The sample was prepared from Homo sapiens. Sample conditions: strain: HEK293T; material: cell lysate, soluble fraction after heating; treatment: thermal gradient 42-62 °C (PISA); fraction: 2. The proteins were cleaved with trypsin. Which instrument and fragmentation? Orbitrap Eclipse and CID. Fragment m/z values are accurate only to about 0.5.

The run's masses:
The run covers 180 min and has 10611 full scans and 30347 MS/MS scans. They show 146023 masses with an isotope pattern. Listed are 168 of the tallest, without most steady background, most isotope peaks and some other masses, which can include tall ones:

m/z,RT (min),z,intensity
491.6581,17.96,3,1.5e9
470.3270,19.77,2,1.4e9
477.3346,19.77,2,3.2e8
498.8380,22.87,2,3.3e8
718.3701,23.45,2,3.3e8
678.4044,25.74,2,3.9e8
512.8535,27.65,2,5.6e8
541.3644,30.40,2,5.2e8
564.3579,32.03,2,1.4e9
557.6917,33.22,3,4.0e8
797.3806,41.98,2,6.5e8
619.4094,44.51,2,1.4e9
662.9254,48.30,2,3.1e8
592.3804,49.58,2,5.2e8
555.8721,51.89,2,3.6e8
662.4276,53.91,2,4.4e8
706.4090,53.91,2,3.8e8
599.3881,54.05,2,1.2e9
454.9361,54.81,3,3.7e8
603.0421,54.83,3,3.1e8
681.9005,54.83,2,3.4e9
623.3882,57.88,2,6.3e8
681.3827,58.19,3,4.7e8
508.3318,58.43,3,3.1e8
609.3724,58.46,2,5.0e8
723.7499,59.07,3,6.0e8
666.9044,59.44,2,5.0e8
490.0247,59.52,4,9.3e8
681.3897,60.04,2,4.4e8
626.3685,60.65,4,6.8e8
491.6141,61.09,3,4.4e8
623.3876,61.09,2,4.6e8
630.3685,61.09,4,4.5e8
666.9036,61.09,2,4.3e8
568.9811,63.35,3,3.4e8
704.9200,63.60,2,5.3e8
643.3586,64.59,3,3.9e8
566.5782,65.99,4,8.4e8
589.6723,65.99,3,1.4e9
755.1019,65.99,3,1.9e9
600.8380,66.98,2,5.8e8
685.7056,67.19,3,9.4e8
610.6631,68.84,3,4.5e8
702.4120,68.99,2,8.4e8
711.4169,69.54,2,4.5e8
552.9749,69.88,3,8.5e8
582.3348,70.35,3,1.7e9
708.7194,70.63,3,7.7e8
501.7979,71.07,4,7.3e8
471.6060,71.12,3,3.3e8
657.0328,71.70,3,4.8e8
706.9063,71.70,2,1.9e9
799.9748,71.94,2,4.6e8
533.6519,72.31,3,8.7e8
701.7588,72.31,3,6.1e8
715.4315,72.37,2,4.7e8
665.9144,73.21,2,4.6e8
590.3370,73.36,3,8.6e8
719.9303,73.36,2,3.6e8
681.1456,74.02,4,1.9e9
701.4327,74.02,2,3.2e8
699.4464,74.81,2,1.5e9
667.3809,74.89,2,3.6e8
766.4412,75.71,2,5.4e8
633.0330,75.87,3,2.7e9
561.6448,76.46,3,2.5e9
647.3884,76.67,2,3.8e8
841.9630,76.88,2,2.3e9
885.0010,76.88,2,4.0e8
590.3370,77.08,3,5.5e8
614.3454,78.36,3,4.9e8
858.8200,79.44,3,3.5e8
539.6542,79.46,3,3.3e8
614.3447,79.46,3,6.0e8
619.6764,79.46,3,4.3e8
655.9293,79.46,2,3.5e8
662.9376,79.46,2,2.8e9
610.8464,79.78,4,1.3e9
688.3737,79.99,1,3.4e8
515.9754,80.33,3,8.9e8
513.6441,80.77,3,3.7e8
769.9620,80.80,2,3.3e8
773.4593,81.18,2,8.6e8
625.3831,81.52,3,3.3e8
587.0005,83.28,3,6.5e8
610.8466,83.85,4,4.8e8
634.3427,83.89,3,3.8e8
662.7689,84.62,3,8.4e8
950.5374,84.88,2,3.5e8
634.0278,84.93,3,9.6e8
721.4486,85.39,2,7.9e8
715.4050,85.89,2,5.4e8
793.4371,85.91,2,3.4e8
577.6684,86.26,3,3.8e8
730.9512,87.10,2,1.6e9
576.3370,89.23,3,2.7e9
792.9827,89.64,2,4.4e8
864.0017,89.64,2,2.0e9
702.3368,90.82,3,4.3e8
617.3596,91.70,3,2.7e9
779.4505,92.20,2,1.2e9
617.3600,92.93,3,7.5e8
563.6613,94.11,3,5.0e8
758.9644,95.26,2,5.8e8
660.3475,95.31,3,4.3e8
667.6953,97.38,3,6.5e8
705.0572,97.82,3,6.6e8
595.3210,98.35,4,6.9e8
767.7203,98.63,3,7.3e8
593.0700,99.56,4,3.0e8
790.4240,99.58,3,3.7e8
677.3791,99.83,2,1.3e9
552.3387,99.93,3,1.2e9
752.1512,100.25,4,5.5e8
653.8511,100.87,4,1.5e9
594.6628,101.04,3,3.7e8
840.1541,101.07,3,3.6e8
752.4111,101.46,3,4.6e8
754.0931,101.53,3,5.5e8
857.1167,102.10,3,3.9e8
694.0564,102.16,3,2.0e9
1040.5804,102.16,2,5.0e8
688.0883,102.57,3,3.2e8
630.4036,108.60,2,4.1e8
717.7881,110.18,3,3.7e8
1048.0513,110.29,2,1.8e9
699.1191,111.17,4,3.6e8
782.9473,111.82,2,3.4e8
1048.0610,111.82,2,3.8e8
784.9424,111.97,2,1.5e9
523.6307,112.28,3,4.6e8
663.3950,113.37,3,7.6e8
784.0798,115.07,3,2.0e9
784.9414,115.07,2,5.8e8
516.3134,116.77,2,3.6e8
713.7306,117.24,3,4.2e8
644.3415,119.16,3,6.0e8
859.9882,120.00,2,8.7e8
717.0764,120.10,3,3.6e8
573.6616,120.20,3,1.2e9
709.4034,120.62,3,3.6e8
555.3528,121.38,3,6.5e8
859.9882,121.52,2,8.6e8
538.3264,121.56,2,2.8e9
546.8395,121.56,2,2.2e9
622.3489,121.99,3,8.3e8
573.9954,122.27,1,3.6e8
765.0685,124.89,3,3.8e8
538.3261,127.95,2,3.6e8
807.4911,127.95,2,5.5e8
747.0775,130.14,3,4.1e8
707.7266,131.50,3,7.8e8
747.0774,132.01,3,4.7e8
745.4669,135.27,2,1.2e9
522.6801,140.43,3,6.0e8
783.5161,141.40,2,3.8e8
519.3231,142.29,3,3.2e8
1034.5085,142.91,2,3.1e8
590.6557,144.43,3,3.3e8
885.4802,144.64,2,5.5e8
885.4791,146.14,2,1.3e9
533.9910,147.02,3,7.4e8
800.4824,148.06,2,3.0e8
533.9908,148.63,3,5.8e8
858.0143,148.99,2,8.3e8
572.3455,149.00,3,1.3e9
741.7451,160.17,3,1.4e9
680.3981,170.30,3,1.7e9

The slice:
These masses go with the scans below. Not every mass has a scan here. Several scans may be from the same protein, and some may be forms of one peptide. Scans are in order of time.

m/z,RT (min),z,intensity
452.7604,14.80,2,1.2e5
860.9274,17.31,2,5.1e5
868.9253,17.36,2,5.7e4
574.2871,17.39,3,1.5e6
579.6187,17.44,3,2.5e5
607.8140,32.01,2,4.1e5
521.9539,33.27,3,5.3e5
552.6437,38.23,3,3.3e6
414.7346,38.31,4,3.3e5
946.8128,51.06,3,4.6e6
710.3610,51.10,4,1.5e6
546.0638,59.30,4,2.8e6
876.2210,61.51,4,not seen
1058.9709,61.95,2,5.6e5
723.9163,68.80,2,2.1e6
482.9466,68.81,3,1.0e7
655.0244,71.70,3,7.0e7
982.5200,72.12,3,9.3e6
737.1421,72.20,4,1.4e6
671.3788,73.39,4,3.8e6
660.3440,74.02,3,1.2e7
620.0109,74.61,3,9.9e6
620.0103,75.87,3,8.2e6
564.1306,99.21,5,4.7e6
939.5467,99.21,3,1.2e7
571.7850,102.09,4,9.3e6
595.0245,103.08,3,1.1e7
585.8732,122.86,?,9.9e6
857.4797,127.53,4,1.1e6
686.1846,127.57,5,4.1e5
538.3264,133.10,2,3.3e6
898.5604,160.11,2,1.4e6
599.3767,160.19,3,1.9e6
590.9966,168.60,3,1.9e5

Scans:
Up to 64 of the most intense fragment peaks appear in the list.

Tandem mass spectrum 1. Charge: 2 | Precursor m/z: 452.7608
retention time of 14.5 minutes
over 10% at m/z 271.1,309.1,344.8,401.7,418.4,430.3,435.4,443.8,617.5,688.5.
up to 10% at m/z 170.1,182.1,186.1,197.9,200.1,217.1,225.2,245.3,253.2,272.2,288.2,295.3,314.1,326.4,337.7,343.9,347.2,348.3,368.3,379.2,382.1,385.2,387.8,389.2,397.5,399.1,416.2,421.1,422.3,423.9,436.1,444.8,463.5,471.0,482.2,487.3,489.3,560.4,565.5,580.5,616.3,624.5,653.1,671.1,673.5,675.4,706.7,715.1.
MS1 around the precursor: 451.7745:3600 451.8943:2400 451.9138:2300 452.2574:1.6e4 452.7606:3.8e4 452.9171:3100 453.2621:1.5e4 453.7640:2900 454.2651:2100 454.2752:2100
Call: none found

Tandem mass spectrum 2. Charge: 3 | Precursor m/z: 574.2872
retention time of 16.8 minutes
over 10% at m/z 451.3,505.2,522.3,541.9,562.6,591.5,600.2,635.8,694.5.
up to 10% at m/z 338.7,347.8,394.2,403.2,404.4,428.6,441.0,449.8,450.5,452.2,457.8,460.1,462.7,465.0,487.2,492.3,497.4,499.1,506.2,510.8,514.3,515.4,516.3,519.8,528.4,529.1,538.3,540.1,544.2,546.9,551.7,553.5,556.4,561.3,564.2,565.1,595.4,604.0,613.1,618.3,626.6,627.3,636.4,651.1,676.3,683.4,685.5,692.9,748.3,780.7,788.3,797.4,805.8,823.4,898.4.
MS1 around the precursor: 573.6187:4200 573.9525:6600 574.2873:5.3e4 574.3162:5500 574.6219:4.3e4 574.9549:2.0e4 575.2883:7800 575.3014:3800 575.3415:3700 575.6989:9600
Call: [TMTpro]-C[Carbamidomethyl]SMNTEDGAK[TMTpro] (confidence 0.99)
From: (E3-independent) E2 ubiquitin-conjugating enzyme (UBE2O, Q9C0C9)
Ion assignments: y(1) 451.3 | y(2) 522.3 | y(4) 694.5 | y(5) 823.4 | y(7) 2+ 519.8 | b(3) 683.4 | b(4) 797.4 | b(5) 898.4 | b(8) 2+ 600.2 | b(9) 2+ 635.8 | b(6)-H2O 2+ 505.2 | b(8)-H2O 2+ 591.5 | y(1) M+1 452.2

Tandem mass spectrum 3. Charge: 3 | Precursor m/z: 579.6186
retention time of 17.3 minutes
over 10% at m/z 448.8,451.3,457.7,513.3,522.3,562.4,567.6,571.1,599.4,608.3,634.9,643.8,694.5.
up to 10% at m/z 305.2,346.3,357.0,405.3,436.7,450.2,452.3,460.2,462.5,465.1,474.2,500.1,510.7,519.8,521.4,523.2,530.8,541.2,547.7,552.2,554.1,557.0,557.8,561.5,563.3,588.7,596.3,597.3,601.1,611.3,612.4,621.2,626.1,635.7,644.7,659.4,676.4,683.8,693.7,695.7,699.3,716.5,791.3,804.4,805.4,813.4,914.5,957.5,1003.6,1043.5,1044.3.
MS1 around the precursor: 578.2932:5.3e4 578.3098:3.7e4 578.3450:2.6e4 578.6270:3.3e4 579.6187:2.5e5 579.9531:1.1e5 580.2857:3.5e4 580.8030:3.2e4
Relative to scan 2, the neutral mass is about 15.99 Da heavier. Shared peaks include that scan's y(1), y(4) and y(7) 2+. Shifted by that mass, divided by the ion's charge: that scan's b(3) to 699.3, b(4) to 813.4, b(5) to 914.5, b(8) 2+ to 608.3, b(9) 2+ to 643.8.
Call: [TMTpro]-C[Carbamidomethyl]SM[Oxidation]NTEDGAK[TMTpro] (confidence 0.99)
From: (E3-independent) E2 ubiquitin-conjugating enzyme (UBE2O, Q9C0C9)
Ion assignments: y(1) 451.3 | y(4) 694.5 | y(7) 2+ 519.8 | b(1) 465.1 | b(2) 552.2 | b(3) 699.3 | b(4) 813.4 | b(5) 914.5 | b(5) 2+ 457.7 | b(6) 1043.5 | b(8) 2+ 608.3 | b(9) 2+ 643.8 | y(3)-NH3 562.4 | y(4)-H2O 676.4 | b(5)-H2O 2+ 448.8 | b(6)-H2O 2+ 513.3 | b(7)-H2O 2+ 571.1 | b(8)-H2O 2+ 599.4 | b(9)-H2O 2+ 634.9 | y(2) or b(6) 2+ 522.3 | y(1) M+1 452.3 | y(4) M+1 695.7

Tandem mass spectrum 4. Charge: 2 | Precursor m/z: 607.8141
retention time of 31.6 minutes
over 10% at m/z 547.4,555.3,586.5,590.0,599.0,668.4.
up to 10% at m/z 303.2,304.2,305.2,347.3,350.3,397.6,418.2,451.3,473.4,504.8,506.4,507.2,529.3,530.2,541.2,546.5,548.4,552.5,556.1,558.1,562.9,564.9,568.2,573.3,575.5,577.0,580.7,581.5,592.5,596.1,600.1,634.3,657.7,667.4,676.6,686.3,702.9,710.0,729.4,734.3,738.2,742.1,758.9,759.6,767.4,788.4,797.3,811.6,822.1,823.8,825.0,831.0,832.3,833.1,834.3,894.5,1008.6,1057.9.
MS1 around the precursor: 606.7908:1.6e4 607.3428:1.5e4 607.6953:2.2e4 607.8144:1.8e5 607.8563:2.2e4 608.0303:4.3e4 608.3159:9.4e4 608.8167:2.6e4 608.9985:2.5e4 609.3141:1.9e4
Call: [TMTpro]-IYSPENTS (confidence 0.99)
From: RPA-related protein RADX (RADX, Q6NSI4)
Ion assignments: y(5) 547.4 | y(6) 634.3 | y(7) 797.3 | b(1) 418.2 | b(2) 581.5 | b(3) 668.4 | b(5) 894.5 | b(6) 1008.6 | y(5)-NH3 530.2 | p-H2O 2+ 599.0 | y(5) M+1 548.4

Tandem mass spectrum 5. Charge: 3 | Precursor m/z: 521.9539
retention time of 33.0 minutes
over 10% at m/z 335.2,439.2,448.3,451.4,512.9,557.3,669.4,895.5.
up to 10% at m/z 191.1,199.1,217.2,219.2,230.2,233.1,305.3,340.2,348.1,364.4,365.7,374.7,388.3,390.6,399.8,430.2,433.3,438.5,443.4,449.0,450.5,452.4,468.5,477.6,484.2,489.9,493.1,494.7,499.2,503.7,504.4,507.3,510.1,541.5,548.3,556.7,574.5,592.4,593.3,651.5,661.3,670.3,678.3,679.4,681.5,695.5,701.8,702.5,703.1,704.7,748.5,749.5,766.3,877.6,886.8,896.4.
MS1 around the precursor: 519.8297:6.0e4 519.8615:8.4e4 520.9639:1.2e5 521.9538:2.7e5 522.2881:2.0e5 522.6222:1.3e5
Call: [TMTpro]-SEASSEFAK[TMTpro] (confidence 0.98)
From: Pre-mRNA-splicing factor ATP-dependent RNA helicase PRP16 (DHX38, Q92620)
Ion assignments: y(1) 451.4 | y(3) 669.4 | y(3) 2+ 335.2 | y(4) 2+ 399.8 | y(5) 2+ 443.4 | b(3) 592.4 | b(4) 679.4 | b(4) 2+ 340.2 | b(5) 766.3 | b(6) 895.5 | b(6) 2+ 448.3 | b(8) 2+ 557.3 | y(2)-H2O 504.4 | b(4)-H2O 661.3 | b(5)-H2O 748.5 | b(5)-H2O 2+ 374.7 | b(6)-H2O 2+ 439.2 | b(7)-H2O 2+ 512.9 | b(8)-H2O 2+ 548.3 | y(1) M+1 452.4 | b(3) M+1 593.3 | y(3) M+1 670.3 | b(5)-H2O M+1 749.5 | b(6) M+1 896.4

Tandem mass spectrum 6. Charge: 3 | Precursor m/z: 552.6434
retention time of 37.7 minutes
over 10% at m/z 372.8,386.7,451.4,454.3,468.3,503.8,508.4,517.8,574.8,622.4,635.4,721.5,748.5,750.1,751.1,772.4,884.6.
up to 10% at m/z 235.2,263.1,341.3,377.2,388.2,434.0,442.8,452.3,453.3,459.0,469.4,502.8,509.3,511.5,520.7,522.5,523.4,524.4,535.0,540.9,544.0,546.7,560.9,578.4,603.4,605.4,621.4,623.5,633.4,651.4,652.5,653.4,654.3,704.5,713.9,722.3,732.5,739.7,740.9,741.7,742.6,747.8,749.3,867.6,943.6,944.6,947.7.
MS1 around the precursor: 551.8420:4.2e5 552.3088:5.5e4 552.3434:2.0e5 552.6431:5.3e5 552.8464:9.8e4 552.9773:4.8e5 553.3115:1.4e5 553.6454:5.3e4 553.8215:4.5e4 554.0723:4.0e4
Call: [TMTpro]-C[Carbamidomethyl]LGHYVNGK[TMTpro] (confidence 0.99)
From: Aldehyde dehydrogenase family 16 member A1 (ALDH16A1, Q8IZ83)
Ion assignments: y(1) 451.4 | y(2) 508.4 | y(3) 622.4 | y(4) 721.5 | y(5) 884.6 | y(5) 2+ 442.8 | y(6) 2+ 511.5 | b(2) 578.4 | b(3) 635.4 | b(4) 772.4 | b(4) 2+ 386.7 | b(5) 2+ 468.3 | b(6) 2+ 517.8 | b(7) 2+ 574.8 | b(8) 2+ 603.4 | y(3)-NH3 605.4 | y(4)-NH3 704.5 | p-H2O 3+ 546.7 | y(1) M+1 452.3 | y(2) M+1 509.3 | y(3) M+1 623.5 | y(4) M+1 722.3

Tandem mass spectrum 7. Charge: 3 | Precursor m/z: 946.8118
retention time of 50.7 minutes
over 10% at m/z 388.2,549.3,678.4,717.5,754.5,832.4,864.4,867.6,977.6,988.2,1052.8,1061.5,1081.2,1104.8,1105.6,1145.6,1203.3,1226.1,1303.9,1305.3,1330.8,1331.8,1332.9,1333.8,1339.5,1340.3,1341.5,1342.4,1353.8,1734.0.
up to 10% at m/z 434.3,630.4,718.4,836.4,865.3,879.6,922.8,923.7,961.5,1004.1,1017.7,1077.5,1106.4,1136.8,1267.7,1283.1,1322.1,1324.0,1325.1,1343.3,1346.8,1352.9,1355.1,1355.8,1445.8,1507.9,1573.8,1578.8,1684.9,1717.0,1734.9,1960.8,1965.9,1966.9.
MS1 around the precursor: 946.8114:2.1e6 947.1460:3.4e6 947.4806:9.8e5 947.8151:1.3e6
Call: [TMTpro]-EDEGEIQPENK[TMTpro]EDSIENVR (confidence 0.99)
From: Shootin-1 (SHTN1, A0MZ66)
Ion assignments: y(3) 388.2 | y(5) 630.4 | y(6) 717.5 | y(7) 832.4 | y(8) 961.5 | y(10) 1507.9 | y(10) 2+ 754.5 | y(12) 1734.0 | y(12) 2+ 867.6 | y(14) 2+ 988.2 | y(16) 2+ 1081.2 | y(17) 2+ 1145.6 | y(18) 2+ 1203.3 | b(1) 434.3 | b(2) 549.3 | b(3) 678.4 | b(5) 864.4 | b(6) 977.6 | b(7) 1105.6 | b(10) 1445.8 | b(12) 2+ 1004.1 | b(13) 2+ 1061.5 | b(14) 2+ 1104.8 | b(16) 2+ 1226.1 | b(17) 2+ 1283.1 | b(18) 2+ 1332.9 | y(12)-NH3 1717.0 | y(17)-H2O 2+ 1136.8 | a(5) 836.4 | a(7) 1077.5 | y(15) 2+ or b(13)-H2O 2+ 1052.8 | y(6) M+1 718.4 | b(5) M+1 865.3 | b(7) M+1 1106.4 | y(12) M+1 1734.9

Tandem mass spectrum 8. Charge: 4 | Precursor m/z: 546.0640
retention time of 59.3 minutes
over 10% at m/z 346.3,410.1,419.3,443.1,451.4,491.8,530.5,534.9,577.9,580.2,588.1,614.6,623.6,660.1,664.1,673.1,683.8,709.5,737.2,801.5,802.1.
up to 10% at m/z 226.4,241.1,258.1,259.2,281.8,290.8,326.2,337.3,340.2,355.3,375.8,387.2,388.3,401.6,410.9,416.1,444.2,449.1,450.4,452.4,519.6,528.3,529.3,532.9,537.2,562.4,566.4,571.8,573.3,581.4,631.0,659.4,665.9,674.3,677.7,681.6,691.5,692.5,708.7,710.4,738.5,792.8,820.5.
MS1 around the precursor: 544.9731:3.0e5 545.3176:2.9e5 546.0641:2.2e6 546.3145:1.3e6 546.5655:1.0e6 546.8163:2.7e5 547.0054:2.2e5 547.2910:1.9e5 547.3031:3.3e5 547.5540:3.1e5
Call: [TMTpro]-ELRDQIVSVQEEK[TMTpro] (confidence 0.99)
From: Shootin-1 (SHTN1, A0MZ66)
Ion assignments: y(1) 451.4 | y(3) 709.5 | y(3) 2+ 355.3 | y(4) 2+ 419.3 | b(6) 2+ 530.5 | b(8) 2+ 623.6 | b(9) 2+ 673.1 | b(10) 2+ 737.2 | y(3)-H2O 691.5 | b(8)-H2O 2+ 614.6 | b(9)-H2O 2+ 664.1 | b(7) 2+ or y(2) 580.2 | b(11) 2+ or b(4)-NH3 801.5 | y(1) M+1 452.4 | y(3) M+1 710.4

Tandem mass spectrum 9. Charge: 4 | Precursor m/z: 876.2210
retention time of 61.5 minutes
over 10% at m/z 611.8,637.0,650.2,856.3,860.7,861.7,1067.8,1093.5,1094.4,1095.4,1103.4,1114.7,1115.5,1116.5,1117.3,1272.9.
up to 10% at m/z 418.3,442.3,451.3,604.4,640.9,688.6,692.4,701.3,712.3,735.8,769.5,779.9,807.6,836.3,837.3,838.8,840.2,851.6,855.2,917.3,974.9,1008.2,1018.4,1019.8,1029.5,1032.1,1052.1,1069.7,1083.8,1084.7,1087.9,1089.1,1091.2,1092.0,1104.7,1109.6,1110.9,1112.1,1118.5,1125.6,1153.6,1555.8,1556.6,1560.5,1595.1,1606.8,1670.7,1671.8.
Call: no confident match

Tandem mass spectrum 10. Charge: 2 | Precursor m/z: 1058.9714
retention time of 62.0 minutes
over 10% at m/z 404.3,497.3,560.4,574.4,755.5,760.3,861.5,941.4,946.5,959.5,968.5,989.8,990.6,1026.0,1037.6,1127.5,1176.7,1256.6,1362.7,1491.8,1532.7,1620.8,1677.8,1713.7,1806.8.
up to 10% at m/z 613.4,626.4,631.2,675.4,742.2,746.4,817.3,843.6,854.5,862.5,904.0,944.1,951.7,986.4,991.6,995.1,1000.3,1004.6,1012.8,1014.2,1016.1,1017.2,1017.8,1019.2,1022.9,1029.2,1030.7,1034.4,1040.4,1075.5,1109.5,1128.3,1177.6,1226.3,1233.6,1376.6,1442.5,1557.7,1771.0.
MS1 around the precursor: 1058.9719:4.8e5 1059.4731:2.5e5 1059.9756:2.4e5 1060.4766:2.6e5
Call: [TMTpro]-VGVDSVEGEGEEEGEEY (confidence 0.99)
From: Tubulin alpha-1A chain (TUBA1A, Q71U36) (or a close relative)
Ion assignments: y(4) 497.3 | y(5) 626.4 | y(6) 755.5 | y(8) 941.4 | y(10) 1127.5 | y(11) 1256.6 | y(13) 1442.5 | y(14) 1557.7 | y(16) 1713.7 | b(1) 404.3 | b(3) 560.4 | b(4) 675.4 | b(6) 861.5 | b(7) 990.6 | b(9) 1176.7 | b(10) 1233.6 | b(11) 1362.7 | b(12) 1491.8 | b(13) 1620.8 | b(14) 1677.8 | b(15) 1806.8 | y(10)-H2O 1109.5 | b(6)-H2O 843.6 | b(6) M+1 862.5 | b(7) M+1 991.6 | y(10) M+1 1128.3 | b(9) M+1 1177.6

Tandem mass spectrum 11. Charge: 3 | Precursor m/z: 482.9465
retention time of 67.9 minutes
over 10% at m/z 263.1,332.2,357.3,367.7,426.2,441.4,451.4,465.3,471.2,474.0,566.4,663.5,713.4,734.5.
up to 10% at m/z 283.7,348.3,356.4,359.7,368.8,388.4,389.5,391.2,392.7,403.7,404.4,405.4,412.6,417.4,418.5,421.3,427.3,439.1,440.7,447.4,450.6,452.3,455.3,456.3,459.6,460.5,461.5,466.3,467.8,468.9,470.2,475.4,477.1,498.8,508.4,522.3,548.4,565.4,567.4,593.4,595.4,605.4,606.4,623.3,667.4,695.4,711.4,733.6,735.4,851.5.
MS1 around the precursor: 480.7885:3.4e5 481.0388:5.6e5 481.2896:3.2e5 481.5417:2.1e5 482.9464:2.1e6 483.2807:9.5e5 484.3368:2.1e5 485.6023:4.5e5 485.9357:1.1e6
Call: [TMTpro]-VAMGAFDK[TMTpro] (confidence 0.99)
From: Medium-chain specific acyl-CoA dehydrogenase, mitochondrial (ACADM, P11310)
Ion assignments: y(1) 451.4 | y(2) 566.4 | y(3) 713.4 | y(3) 2+ 357.3 | y(4) 2+ 392.7 | y(5) 2+ 421.3 | y(7) 2+ 522.3 | b(2) 475.4 | b(3) 606.4 | b(4) 663.5 | b(4) 2+ 332.2 | b(5) 734.5 | b(5) 2+ 367.7 | b(6) 2+ 441.4 | y(3)-H2O 695.4 | a(2) 447.4 | y(1) M+1 452.3 | y(2) M+1 567.4 | b(5) M+1 735.4

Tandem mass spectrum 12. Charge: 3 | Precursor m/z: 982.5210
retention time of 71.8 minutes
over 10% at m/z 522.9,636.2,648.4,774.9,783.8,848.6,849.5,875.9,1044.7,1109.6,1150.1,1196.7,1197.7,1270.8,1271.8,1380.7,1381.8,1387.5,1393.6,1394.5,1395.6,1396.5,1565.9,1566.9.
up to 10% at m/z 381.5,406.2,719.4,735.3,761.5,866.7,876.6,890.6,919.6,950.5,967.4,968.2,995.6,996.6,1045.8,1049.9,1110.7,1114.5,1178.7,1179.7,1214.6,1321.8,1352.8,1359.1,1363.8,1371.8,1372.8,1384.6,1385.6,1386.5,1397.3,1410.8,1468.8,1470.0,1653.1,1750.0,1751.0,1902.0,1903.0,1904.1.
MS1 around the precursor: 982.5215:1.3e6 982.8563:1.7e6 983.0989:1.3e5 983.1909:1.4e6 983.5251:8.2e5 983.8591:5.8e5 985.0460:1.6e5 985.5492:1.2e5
Call: [TMTpro]-TLEAEFNSPSPPTPEPGEGPRK[TMTpro] (confidence 0.99)
From: Shootin-1 (SHTN1, A0MZ66)
Ion assignments: y(4) 761.5 | y(4) 2+ 381.5 | y(5) 890.6 | y(7) 1044.7 | y(9) 2+ 636.2 | y(10) 1371.8 | y(11) 1468.8 | y(11) 2+ 735.3 | y(12) 1565.9 | y(12) 2+ 783.8 | y(13) 1653.1 | y(14) 1750.0 | y(14) 2+ 875.9 | y(17) 2+ 1049.9 | b(1) 406.2 | b(3) 648.4 | b(4) 719.4 | b(5) 848.6 | b(6) 995.6 | b(7) 1109.6 | b(8) 1196.7 | b(10) 1380.7 | b(15) 1902.0 | b(8)-H2O 1178.7 | b(10)-NH3 1363.8 | a(10) 1352.8 | y(12) 3+ or y(7) 2+ 522.9 | y(9) or y(21) 2+ 1270.8 | b(5) M+1 849.5 | b(6) M+1 996.6 | y(7) M+1 1045.8 | b(7) M+1 1110.7 | b(8) M+1 1197.7 | y(10) M+1 1372.8 | y(11) M+1 1470.0 | y(12) M+1 1566.9 | y(14) M+1 1751.0 | b(15) M+1 1903.0

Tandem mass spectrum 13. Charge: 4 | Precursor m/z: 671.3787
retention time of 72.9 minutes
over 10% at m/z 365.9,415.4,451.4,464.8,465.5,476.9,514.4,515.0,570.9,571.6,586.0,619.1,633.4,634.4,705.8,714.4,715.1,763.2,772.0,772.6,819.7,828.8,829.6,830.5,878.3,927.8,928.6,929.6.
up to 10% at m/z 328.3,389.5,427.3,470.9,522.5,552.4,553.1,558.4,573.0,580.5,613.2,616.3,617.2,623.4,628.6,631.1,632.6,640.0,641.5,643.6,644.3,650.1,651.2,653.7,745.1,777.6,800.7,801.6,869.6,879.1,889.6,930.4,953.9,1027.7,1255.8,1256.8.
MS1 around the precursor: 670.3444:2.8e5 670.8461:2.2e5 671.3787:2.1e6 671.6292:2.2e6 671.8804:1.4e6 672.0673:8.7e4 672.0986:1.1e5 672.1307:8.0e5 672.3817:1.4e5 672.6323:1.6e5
Call: [TMTpro]-QAEPVVVLDPVSTHEPQTK[TMTpro] (confidence 0.99)
From: Shootin-1 (SHTN1, A0MZ66)
Ion assignments: y(1) 451.4 | y(2) 552.4 | y(4) 777.6 | y(4) 2+ 389.5 | y(6) 2+ 522.5 | y(7) 2+ 573.0 | y(10) 2+ 714.4 | y(10) 3+ 476.9 | y(11) 2+ 772.0 | y(11) 3+ 515.0 | y(12) 2+ 828.8 | y(13) 2+ 878.3 | y(13) 3+ 586.0 | y(14) 2+ 927.8 | y(14) 3+ 619.1 | b(3) 633.4 | b(4) 2+ 365.9 | b(5) 2+ 415.4 | b(6) 928.6 | b(6) 2+ 464.8 | b(7) 1027.7 | b(8) 2+ 570.9 | b(9) 1255.8 | b(9) 2+ 628.6 | y(11)-H2O 2+ 763.2 | b(3) M+1 634.4 | b(6) M+1 929.6 | b(9) M+1 1256.8

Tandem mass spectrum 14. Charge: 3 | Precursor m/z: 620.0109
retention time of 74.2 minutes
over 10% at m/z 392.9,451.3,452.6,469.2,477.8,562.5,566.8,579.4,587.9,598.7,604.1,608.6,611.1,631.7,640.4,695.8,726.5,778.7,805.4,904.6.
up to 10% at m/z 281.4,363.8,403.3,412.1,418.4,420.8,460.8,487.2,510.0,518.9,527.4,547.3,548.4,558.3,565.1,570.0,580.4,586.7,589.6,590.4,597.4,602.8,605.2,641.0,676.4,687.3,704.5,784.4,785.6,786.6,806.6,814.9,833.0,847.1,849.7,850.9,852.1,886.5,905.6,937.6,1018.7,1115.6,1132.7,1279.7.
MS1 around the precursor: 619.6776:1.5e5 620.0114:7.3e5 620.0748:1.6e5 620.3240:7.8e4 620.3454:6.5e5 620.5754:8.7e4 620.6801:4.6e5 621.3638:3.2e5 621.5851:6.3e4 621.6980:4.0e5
Call: [TMTpro]-LEEEVNNFQK[TMTpro] (confidence 0.99)
From: Septin-11 (SEPTIN11, Q9NVA2)
Ion assignments: y(1) 451.3 | y(2) 579.4 | y(3) 726.5 | y(3) 2+ 363.8 | y(4) 2+ 420.8 | y(5) 2+ 477.8 | y(6) 2+ 527.4 | b(1) 418.4 | b(2) 547.3 | b(3) 676.4 | b(4) 805.4 | b(5) 904.6 | b(5) 2+ 452.6 | b(6) 1018.7 | b(6) 2+ 510.0 | b(7) 1132.7 | b(7) 2+ 566.8 | b(8) 1279.7 | b(8) 2+ 640.4 | b(9) 2+ 704.5 | y(5)-NH3 937.6 | b(5)-H2O 886.5 | b(7)-NH3 1115.6 | y(2) M+1 580.4 | b(5) M+1 905.6

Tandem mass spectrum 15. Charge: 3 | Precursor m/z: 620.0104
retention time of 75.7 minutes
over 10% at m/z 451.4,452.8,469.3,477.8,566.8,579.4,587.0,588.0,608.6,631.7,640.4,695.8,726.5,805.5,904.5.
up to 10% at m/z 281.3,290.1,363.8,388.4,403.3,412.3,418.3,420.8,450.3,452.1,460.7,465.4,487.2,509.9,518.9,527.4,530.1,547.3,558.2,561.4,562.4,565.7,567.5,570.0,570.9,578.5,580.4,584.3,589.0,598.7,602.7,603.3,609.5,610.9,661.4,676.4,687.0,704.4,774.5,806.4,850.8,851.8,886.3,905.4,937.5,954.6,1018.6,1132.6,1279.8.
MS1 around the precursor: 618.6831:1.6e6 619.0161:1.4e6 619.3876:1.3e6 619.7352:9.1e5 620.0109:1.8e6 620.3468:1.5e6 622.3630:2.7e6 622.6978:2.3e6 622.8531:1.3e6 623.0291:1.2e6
The same precursor as scan 14, but 2 min later. Recurring here: scan 14's b(9) 2+, y(1), y(2), y(3), y(3) 2+, y(4) 2+, y(5) 2+ and y(6) 2+.
Call: [TMTpro]-LEEEVNNFQK[TMTpro] (confidence 0.99)
From: Septin-11 (SEPTIN11, Q9NVA2)
Ion assignments: y(1) 451.4 | y(2) 579.4 | y(3) 726.5 | y(3) 2+ 363.8 | y(4) 2+ 420.8 | y(5) 954.6 | y(5) 2+ 477.8 | y(6) 2+ 527.4 | b(1) 418.3 | b(3) 676.4 | b(4) 805.5 | b(5) 904.5 | b(5) 2+ 452.8 | b(6) 1018.6 | b(6) 2+ 509.9 | b(7) 1132.6 | b(7) 2+ 566.8 | b(8) 1279.8 | b(8) 2+ 640.4 | b(9) 2+ 704.4 | y(2)-H2O 561.4 | y(2)-NH3 562.4 | y(5)-NH3 937.5 | y(5)-NH3 2+ or y(5)-H2O 2+ 469.3 | b(8)-H2O 2+ or b(8)-NH3 2+ 631.7 | b(9)-H2O 2+ or b(9)-NH3 2+ 695.8 | y(2) M+1 580.4 | b(4) M+1 806.4 | b(5) M+1 905.4

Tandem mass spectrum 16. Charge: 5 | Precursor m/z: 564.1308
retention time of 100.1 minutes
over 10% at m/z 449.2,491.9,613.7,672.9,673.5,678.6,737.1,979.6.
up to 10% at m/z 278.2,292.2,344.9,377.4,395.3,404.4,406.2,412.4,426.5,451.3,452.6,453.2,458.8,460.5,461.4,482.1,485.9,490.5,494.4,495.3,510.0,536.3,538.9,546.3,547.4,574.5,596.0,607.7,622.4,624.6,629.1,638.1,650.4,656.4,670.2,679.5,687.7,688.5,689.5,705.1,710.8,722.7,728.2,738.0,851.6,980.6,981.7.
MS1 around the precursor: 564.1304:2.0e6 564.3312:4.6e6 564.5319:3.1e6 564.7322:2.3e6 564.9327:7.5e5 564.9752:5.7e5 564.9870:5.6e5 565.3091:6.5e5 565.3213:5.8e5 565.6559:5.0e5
Call: [TMTpro]-VGINYQPPTVVPGGDLAK[TMTpro]VQR (confidence 0.99)
From: Tubulin alpha-1A chain (TUBA1A, Q71U36) (or a close relative)
Ion assignments: y(9) 2+ 624.6 | y(10) 2+ 672.9 | y(10) 3+ 449.2 | y(11) 3+ 482.1 | y(15) 3+ 613.7 | y(16) 3+ 656.4 | b(3) 574.5 | b(4) 688.5 | b(5) 2+ 426.5 | b(6) 979.6 | b(10) 2+ 687.7 | b(11) 2+ 737.1 | b(10)-H2O 2+ 678.6 | a(3) 546.3 | b(4) M+1 689.5 | b(6) M+1 980.6

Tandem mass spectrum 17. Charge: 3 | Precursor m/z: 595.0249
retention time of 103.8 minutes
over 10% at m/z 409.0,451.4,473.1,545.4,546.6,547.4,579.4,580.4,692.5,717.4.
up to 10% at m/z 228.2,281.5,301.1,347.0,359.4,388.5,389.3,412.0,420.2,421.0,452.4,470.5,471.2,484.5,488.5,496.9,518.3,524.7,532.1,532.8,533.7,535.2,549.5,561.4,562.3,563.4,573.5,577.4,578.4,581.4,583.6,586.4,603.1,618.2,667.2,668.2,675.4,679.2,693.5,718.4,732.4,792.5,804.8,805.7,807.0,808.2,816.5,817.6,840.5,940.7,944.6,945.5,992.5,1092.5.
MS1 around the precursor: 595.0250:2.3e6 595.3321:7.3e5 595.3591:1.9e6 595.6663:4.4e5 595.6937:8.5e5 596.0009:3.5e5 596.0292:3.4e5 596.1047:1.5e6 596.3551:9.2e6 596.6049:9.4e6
Call: [TMTpro]-SPEVVQFLQK[TMTpro] (confidence 0.99)
From: Regulatory factor X-associated protein (RFXAP, O00287)
Ion assignments: y(1) 451.4 | y(2) 579.4 | y(3) 692.5 | y(5) 2+ 484.5 | y(7) 2+ 583.6 | b(4) 717.4 | b(5) 816.5 | b(5) 2+ 409.0 | b(6) 944.6 | b(6) 2+ 473.1 | b(7) 2+ 546.6 | b(8) 2+ 603.1 | y(2)-H2O 561.4 | y(2)-NH3 562.3 | y(1) M+1 452.4 | y(2)-NH3 M+1 563.4 | y(3) M+1 693.5

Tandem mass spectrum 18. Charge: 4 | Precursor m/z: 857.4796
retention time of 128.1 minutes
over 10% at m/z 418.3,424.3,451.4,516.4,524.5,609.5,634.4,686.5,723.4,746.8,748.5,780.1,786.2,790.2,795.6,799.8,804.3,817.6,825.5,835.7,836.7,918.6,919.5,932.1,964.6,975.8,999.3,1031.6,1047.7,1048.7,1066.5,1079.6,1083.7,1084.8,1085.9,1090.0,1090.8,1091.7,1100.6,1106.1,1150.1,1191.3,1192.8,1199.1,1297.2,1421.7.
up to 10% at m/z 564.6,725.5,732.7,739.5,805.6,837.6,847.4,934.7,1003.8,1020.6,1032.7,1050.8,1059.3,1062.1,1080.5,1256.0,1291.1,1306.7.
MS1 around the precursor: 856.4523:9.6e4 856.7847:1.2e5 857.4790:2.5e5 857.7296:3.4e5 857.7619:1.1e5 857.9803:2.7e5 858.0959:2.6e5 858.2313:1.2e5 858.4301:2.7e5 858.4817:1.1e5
Call: [TMTpro]-TLDNVAIVEEEK[TMTpro]MEAVPDVERK[TMTpro] (confidence 0.99)
From: (E3-independent) E2 ubiquitin-conjugating enzyme (UBE2O, Q9C0C9)
Ion assignments: y(1) 451.4 | y(4) 835.7 | y(4) 2+ 418.3 | y(6) 1047.7 | y(6) 2+ 524.5 | y(8) 2+ 609.5 | y(10) 2+ 739.5 | y(12) 2+ 1020.6 | y(13) 2+ 1084.8 | y(15) 2+ 1199.1 | y(15) 3+ 799.8 | y(17) 2+ 1291.1 | y(19) 3+ 932.1 | b(3) 634.4 | b(4) 748.5 | b(5) 847.4 | b(6) 918.6 | b(7) 1031.6 | b(12) 2+ 975.8 | y(4)-H2O 817.6 | a(7) 1003.8 | b(6) M+1 919.5 | b(7) M+1 1032.7 | y(6) M+1 1048.7

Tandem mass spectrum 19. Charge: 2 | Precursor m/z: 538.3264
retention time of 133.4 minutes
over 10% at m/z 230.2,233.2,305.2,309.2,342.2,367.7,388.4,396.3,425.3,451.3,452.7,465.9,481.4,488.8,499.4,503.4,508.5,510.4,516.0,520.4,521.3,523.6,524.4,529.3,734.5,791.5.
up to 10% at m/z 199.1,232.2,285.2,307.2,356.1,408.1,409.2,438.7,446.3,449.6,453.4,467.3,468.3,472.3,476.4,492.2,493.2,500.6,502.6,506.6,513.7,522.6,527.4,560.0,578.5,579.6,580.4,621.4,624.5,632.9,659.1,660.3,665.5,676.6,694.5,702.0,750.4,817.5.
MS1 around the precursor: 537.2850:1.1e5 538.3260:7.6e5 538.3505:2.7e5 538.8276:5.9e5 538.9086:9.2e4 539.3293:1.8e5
Call: none found

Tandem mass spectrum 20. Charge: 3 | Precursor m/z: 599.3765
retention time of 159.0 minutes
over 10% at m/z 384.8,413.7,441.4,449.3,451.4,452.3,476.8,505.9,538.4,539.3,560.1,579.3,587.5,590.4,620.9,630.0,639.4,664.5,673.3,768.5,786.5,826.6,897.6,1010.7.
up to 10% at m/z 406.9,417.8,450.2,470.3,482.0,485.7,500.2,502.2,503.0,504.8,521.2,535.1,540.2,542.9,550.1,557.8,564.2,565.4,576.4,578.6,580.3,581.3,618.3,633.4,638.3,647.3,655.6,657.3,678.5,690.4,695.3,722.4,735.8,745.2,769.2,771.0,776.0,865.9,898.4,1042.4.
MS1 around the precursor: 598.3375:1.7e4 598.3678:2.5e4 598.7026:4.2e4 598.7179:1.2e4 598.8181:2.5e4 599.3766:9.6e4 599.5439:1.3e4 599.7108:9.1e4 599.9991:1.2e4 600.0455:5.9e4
Call: [TMTpro]-TLPPLALFTSK[TMTpro] (confidence 0.99)
From: Cysteine sulfinic acid decarboxylase (CSAD, Q9Y600)
Ion assignments: y(1) 451.4 | y(2) 538.4 | y(3) 639.4 | y(4) 786.5 | y(6) 2+ 485.7 | b(5) 826.6 | b(5) 2+ 413.7 | b(6) 897.6 | b(6) 2+ 449.3 | b(7) 1010.7 | b(7) 2+ 505.9 | b(8) 2+ 579.3 | b(9) 2+ 630.0 | b(10) 2+ 673.3 | y(4)-H2O 768.5 | b(9)-H2O 2+ 620.9 | b(10)-H2O 2+ 664.5 | y(1) M+1 452.3 | y(2) M+1 539.3 | b(6) M+1 898.4

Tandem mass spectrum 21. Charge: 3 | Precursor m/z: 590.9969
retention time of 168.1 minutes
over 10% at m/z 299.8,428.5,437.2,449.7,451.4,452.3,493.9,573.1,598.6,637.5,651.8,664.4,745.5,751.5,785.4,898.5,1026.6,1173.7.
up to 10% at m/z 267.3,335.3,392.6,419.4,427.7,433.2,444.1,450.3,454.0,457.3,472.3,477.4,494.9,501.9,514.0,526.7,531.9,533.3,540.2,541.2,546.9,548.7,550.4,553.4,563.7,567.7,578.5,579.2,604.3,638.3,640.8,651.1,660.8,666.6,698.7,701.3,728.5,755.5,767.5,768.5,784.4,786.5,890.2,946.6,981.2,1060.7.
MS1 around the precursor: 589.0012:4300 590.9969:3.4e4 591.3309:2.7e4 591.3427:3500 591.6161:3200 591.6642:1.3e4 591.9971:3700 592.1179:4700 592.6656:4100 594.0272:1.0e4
Call: LNTDPMLLQFFK[TMTpro] (confidence 0.99)
From: Ubiquitin carboxyl-terminal hydrolase 7 (USP7, Q93009)
Ion assignments: y(1) 451.4 | y(2) 598.6 | y(2) 2+ 299.8 | y(3) 745.5 | y(5) 2+ 493.9 | y(6) 2+ 550.4 | y(8) 2+ 664.4 | b(4) 444.1 | b(7) 785.4 | b(8) 898.5 | b(8) 2+ 449.7 | b(9) 1026.6 | b(9) 2+ 514.0 | b(10) 1173.7 | y(3)-NH3 728.5 | b(7)-H2O 767.5 | b(11)-H2O 2+ 651.8 | y(1) M+1 452.3 | b(7) M+1 786.5

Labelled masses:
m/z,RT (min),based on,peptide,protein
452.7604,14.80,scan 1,unknown,-
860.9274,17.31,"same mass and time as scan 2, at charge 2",[TMTpro]-C[Carbamidomethyl]SMNTEDGAK[TMTpro],UBE2O
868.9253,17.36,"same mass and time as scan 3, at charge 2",[TMTpro]-C[Carbamidomethyl]SM[Oxidation]NTEDGAK[TMTpro],UBE2O
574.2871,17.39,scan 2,[TMTpro]-C[Carbamidomethyl]SMNTEDGAK[TMTpro],UBE2O
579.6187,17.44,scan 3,[TMTpro]-C[Carbamidomethyl]SM[Oxidation]NTEDGAK[TMTpro],UBE2O
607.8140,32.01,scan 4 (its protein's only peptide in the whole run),[TMTpro]-IYSPENTS,RADX (rests on one peptide)
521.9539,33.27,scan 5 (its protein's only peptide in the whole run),[TMTpro]-SEASSEFAK[TMTpro],DHX38 (rests on one peptide)
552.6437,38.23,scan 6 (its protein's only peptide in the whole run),[TMTpro]-C[Carbamidomethyl]LGHYVNGK[TMTpro],ALDH16A1 (rests on one peptide)
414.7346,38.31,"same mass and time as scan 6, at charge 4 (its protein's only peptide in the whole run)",[TMTpro]-C[Carbamidomethyl]LGHYVNGK[TMTpro],ALDH16A1 (rests on one peptide)
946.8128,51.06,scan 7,[TMTpro]-EDEGEIQPENK[TMTpro]EDSIENVR,SHTN1
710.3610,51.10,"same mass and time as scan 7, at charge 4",[TMTpro]-EDEGEIQPENK[TMTpro]EDSIENVR,SHTN1
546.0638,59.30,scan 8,[TMTpro]-ELRDQIVSVQEEK[TMTpro],SHTN1
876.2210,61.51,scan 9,unknown,-
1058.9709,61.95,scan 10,[TMTpro]-VGVDSVEGEGEEEGEEY,TUBA1A (or a close relative)
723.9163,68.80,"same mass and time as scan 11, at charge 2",[TMTpro]-VAMGAFDK[TMTpro],ACADM
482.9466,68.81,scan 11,[TMTpro]-VAMGAFDK[TMTpro],ACADM
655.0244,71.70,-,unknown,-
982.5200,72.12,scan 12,[TMTpro]-TLEAEFNSPSPPTPEPGEGPRK[TMTpro],SHTN1
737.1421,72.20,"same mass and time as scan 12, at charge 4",[TMTpro]-TLEAEFNSPSPPTPEPGEGPRK[TMTpro],SHTN1
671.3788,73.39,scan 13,[TMTpro]-QAEPVVVLDPVSTHEPQTK[TMTpro],SHTN1
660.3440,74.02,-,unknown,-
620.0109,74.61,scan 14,[TMTpro]-LEEEVNNFQK[TMTpro],SEPTIN11
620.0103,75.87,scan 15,[TMTpro]-LEEEVNNFQK[TMTpro],SEPTIN11
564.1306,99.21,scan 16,[TMTpro]-VGINYQPPTVVPGGDLAK[TMTpro]VQR,TUBA1A (or a close relative)
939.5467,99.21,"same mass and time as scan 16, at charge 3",[TMTpro]-VGINYQPPTVVPGGDLAK[TMTpro]VQR,TUBA1A (or a close relative)
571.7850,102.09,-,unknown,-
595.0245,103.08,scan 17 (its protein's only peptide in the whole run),[TMTpro]-SPEVVQFLQK[TMTpro],RFXAP (rests on one peptide)
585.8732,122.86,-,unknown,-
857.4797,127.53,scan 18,[TMTpro]-TLDNVAIVEEEK[TMTpro]MEAVPDVERK[TMTpro],UBE2O
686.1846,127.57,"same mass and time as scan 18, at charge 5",[TMTpro]-TLDNVAIVEEEK[TMTpro]MEAVPDVERK[TMTpro],UBE2O
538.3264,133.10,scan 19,unknown,-
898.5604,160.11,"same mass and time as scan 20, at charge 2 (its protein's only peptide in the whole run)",[TMTpro]-TLPPLALFTSK[TMTpro],CSAD (rests on one peptide)
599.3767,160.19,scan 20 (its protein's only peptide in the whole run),[TMTpro]-TLPPLALFTSK[TMTpro],CSAD (rests on one peptide)
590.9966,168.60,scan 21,LNTDPMLLQFFK[TMTpro],USP7

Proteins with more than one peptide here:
- Scans 2, 3 and 18: 2 peptides of (E3-independent) E2 ubiquitin-conjugating enzyme (UBE2O, Q9C0C9). These scans cover residues 230-239 and 867-888 of its 1292 residues.
- Scans 7, 8, 12 and 13: 4 peptides of Shootin-1 (SHTN1, A0MZ66). These scans cover residues 146-158, 525-546, 575-593 and 606-624 of its 631 residues.
- Scans 10 and 16: 2 peptides of Tubulin alpha-1A chain (TUBA1A, Q71U36). These scans cover residues 353-373 and 435-451 of its 451 residues. Each could also come from a close relative.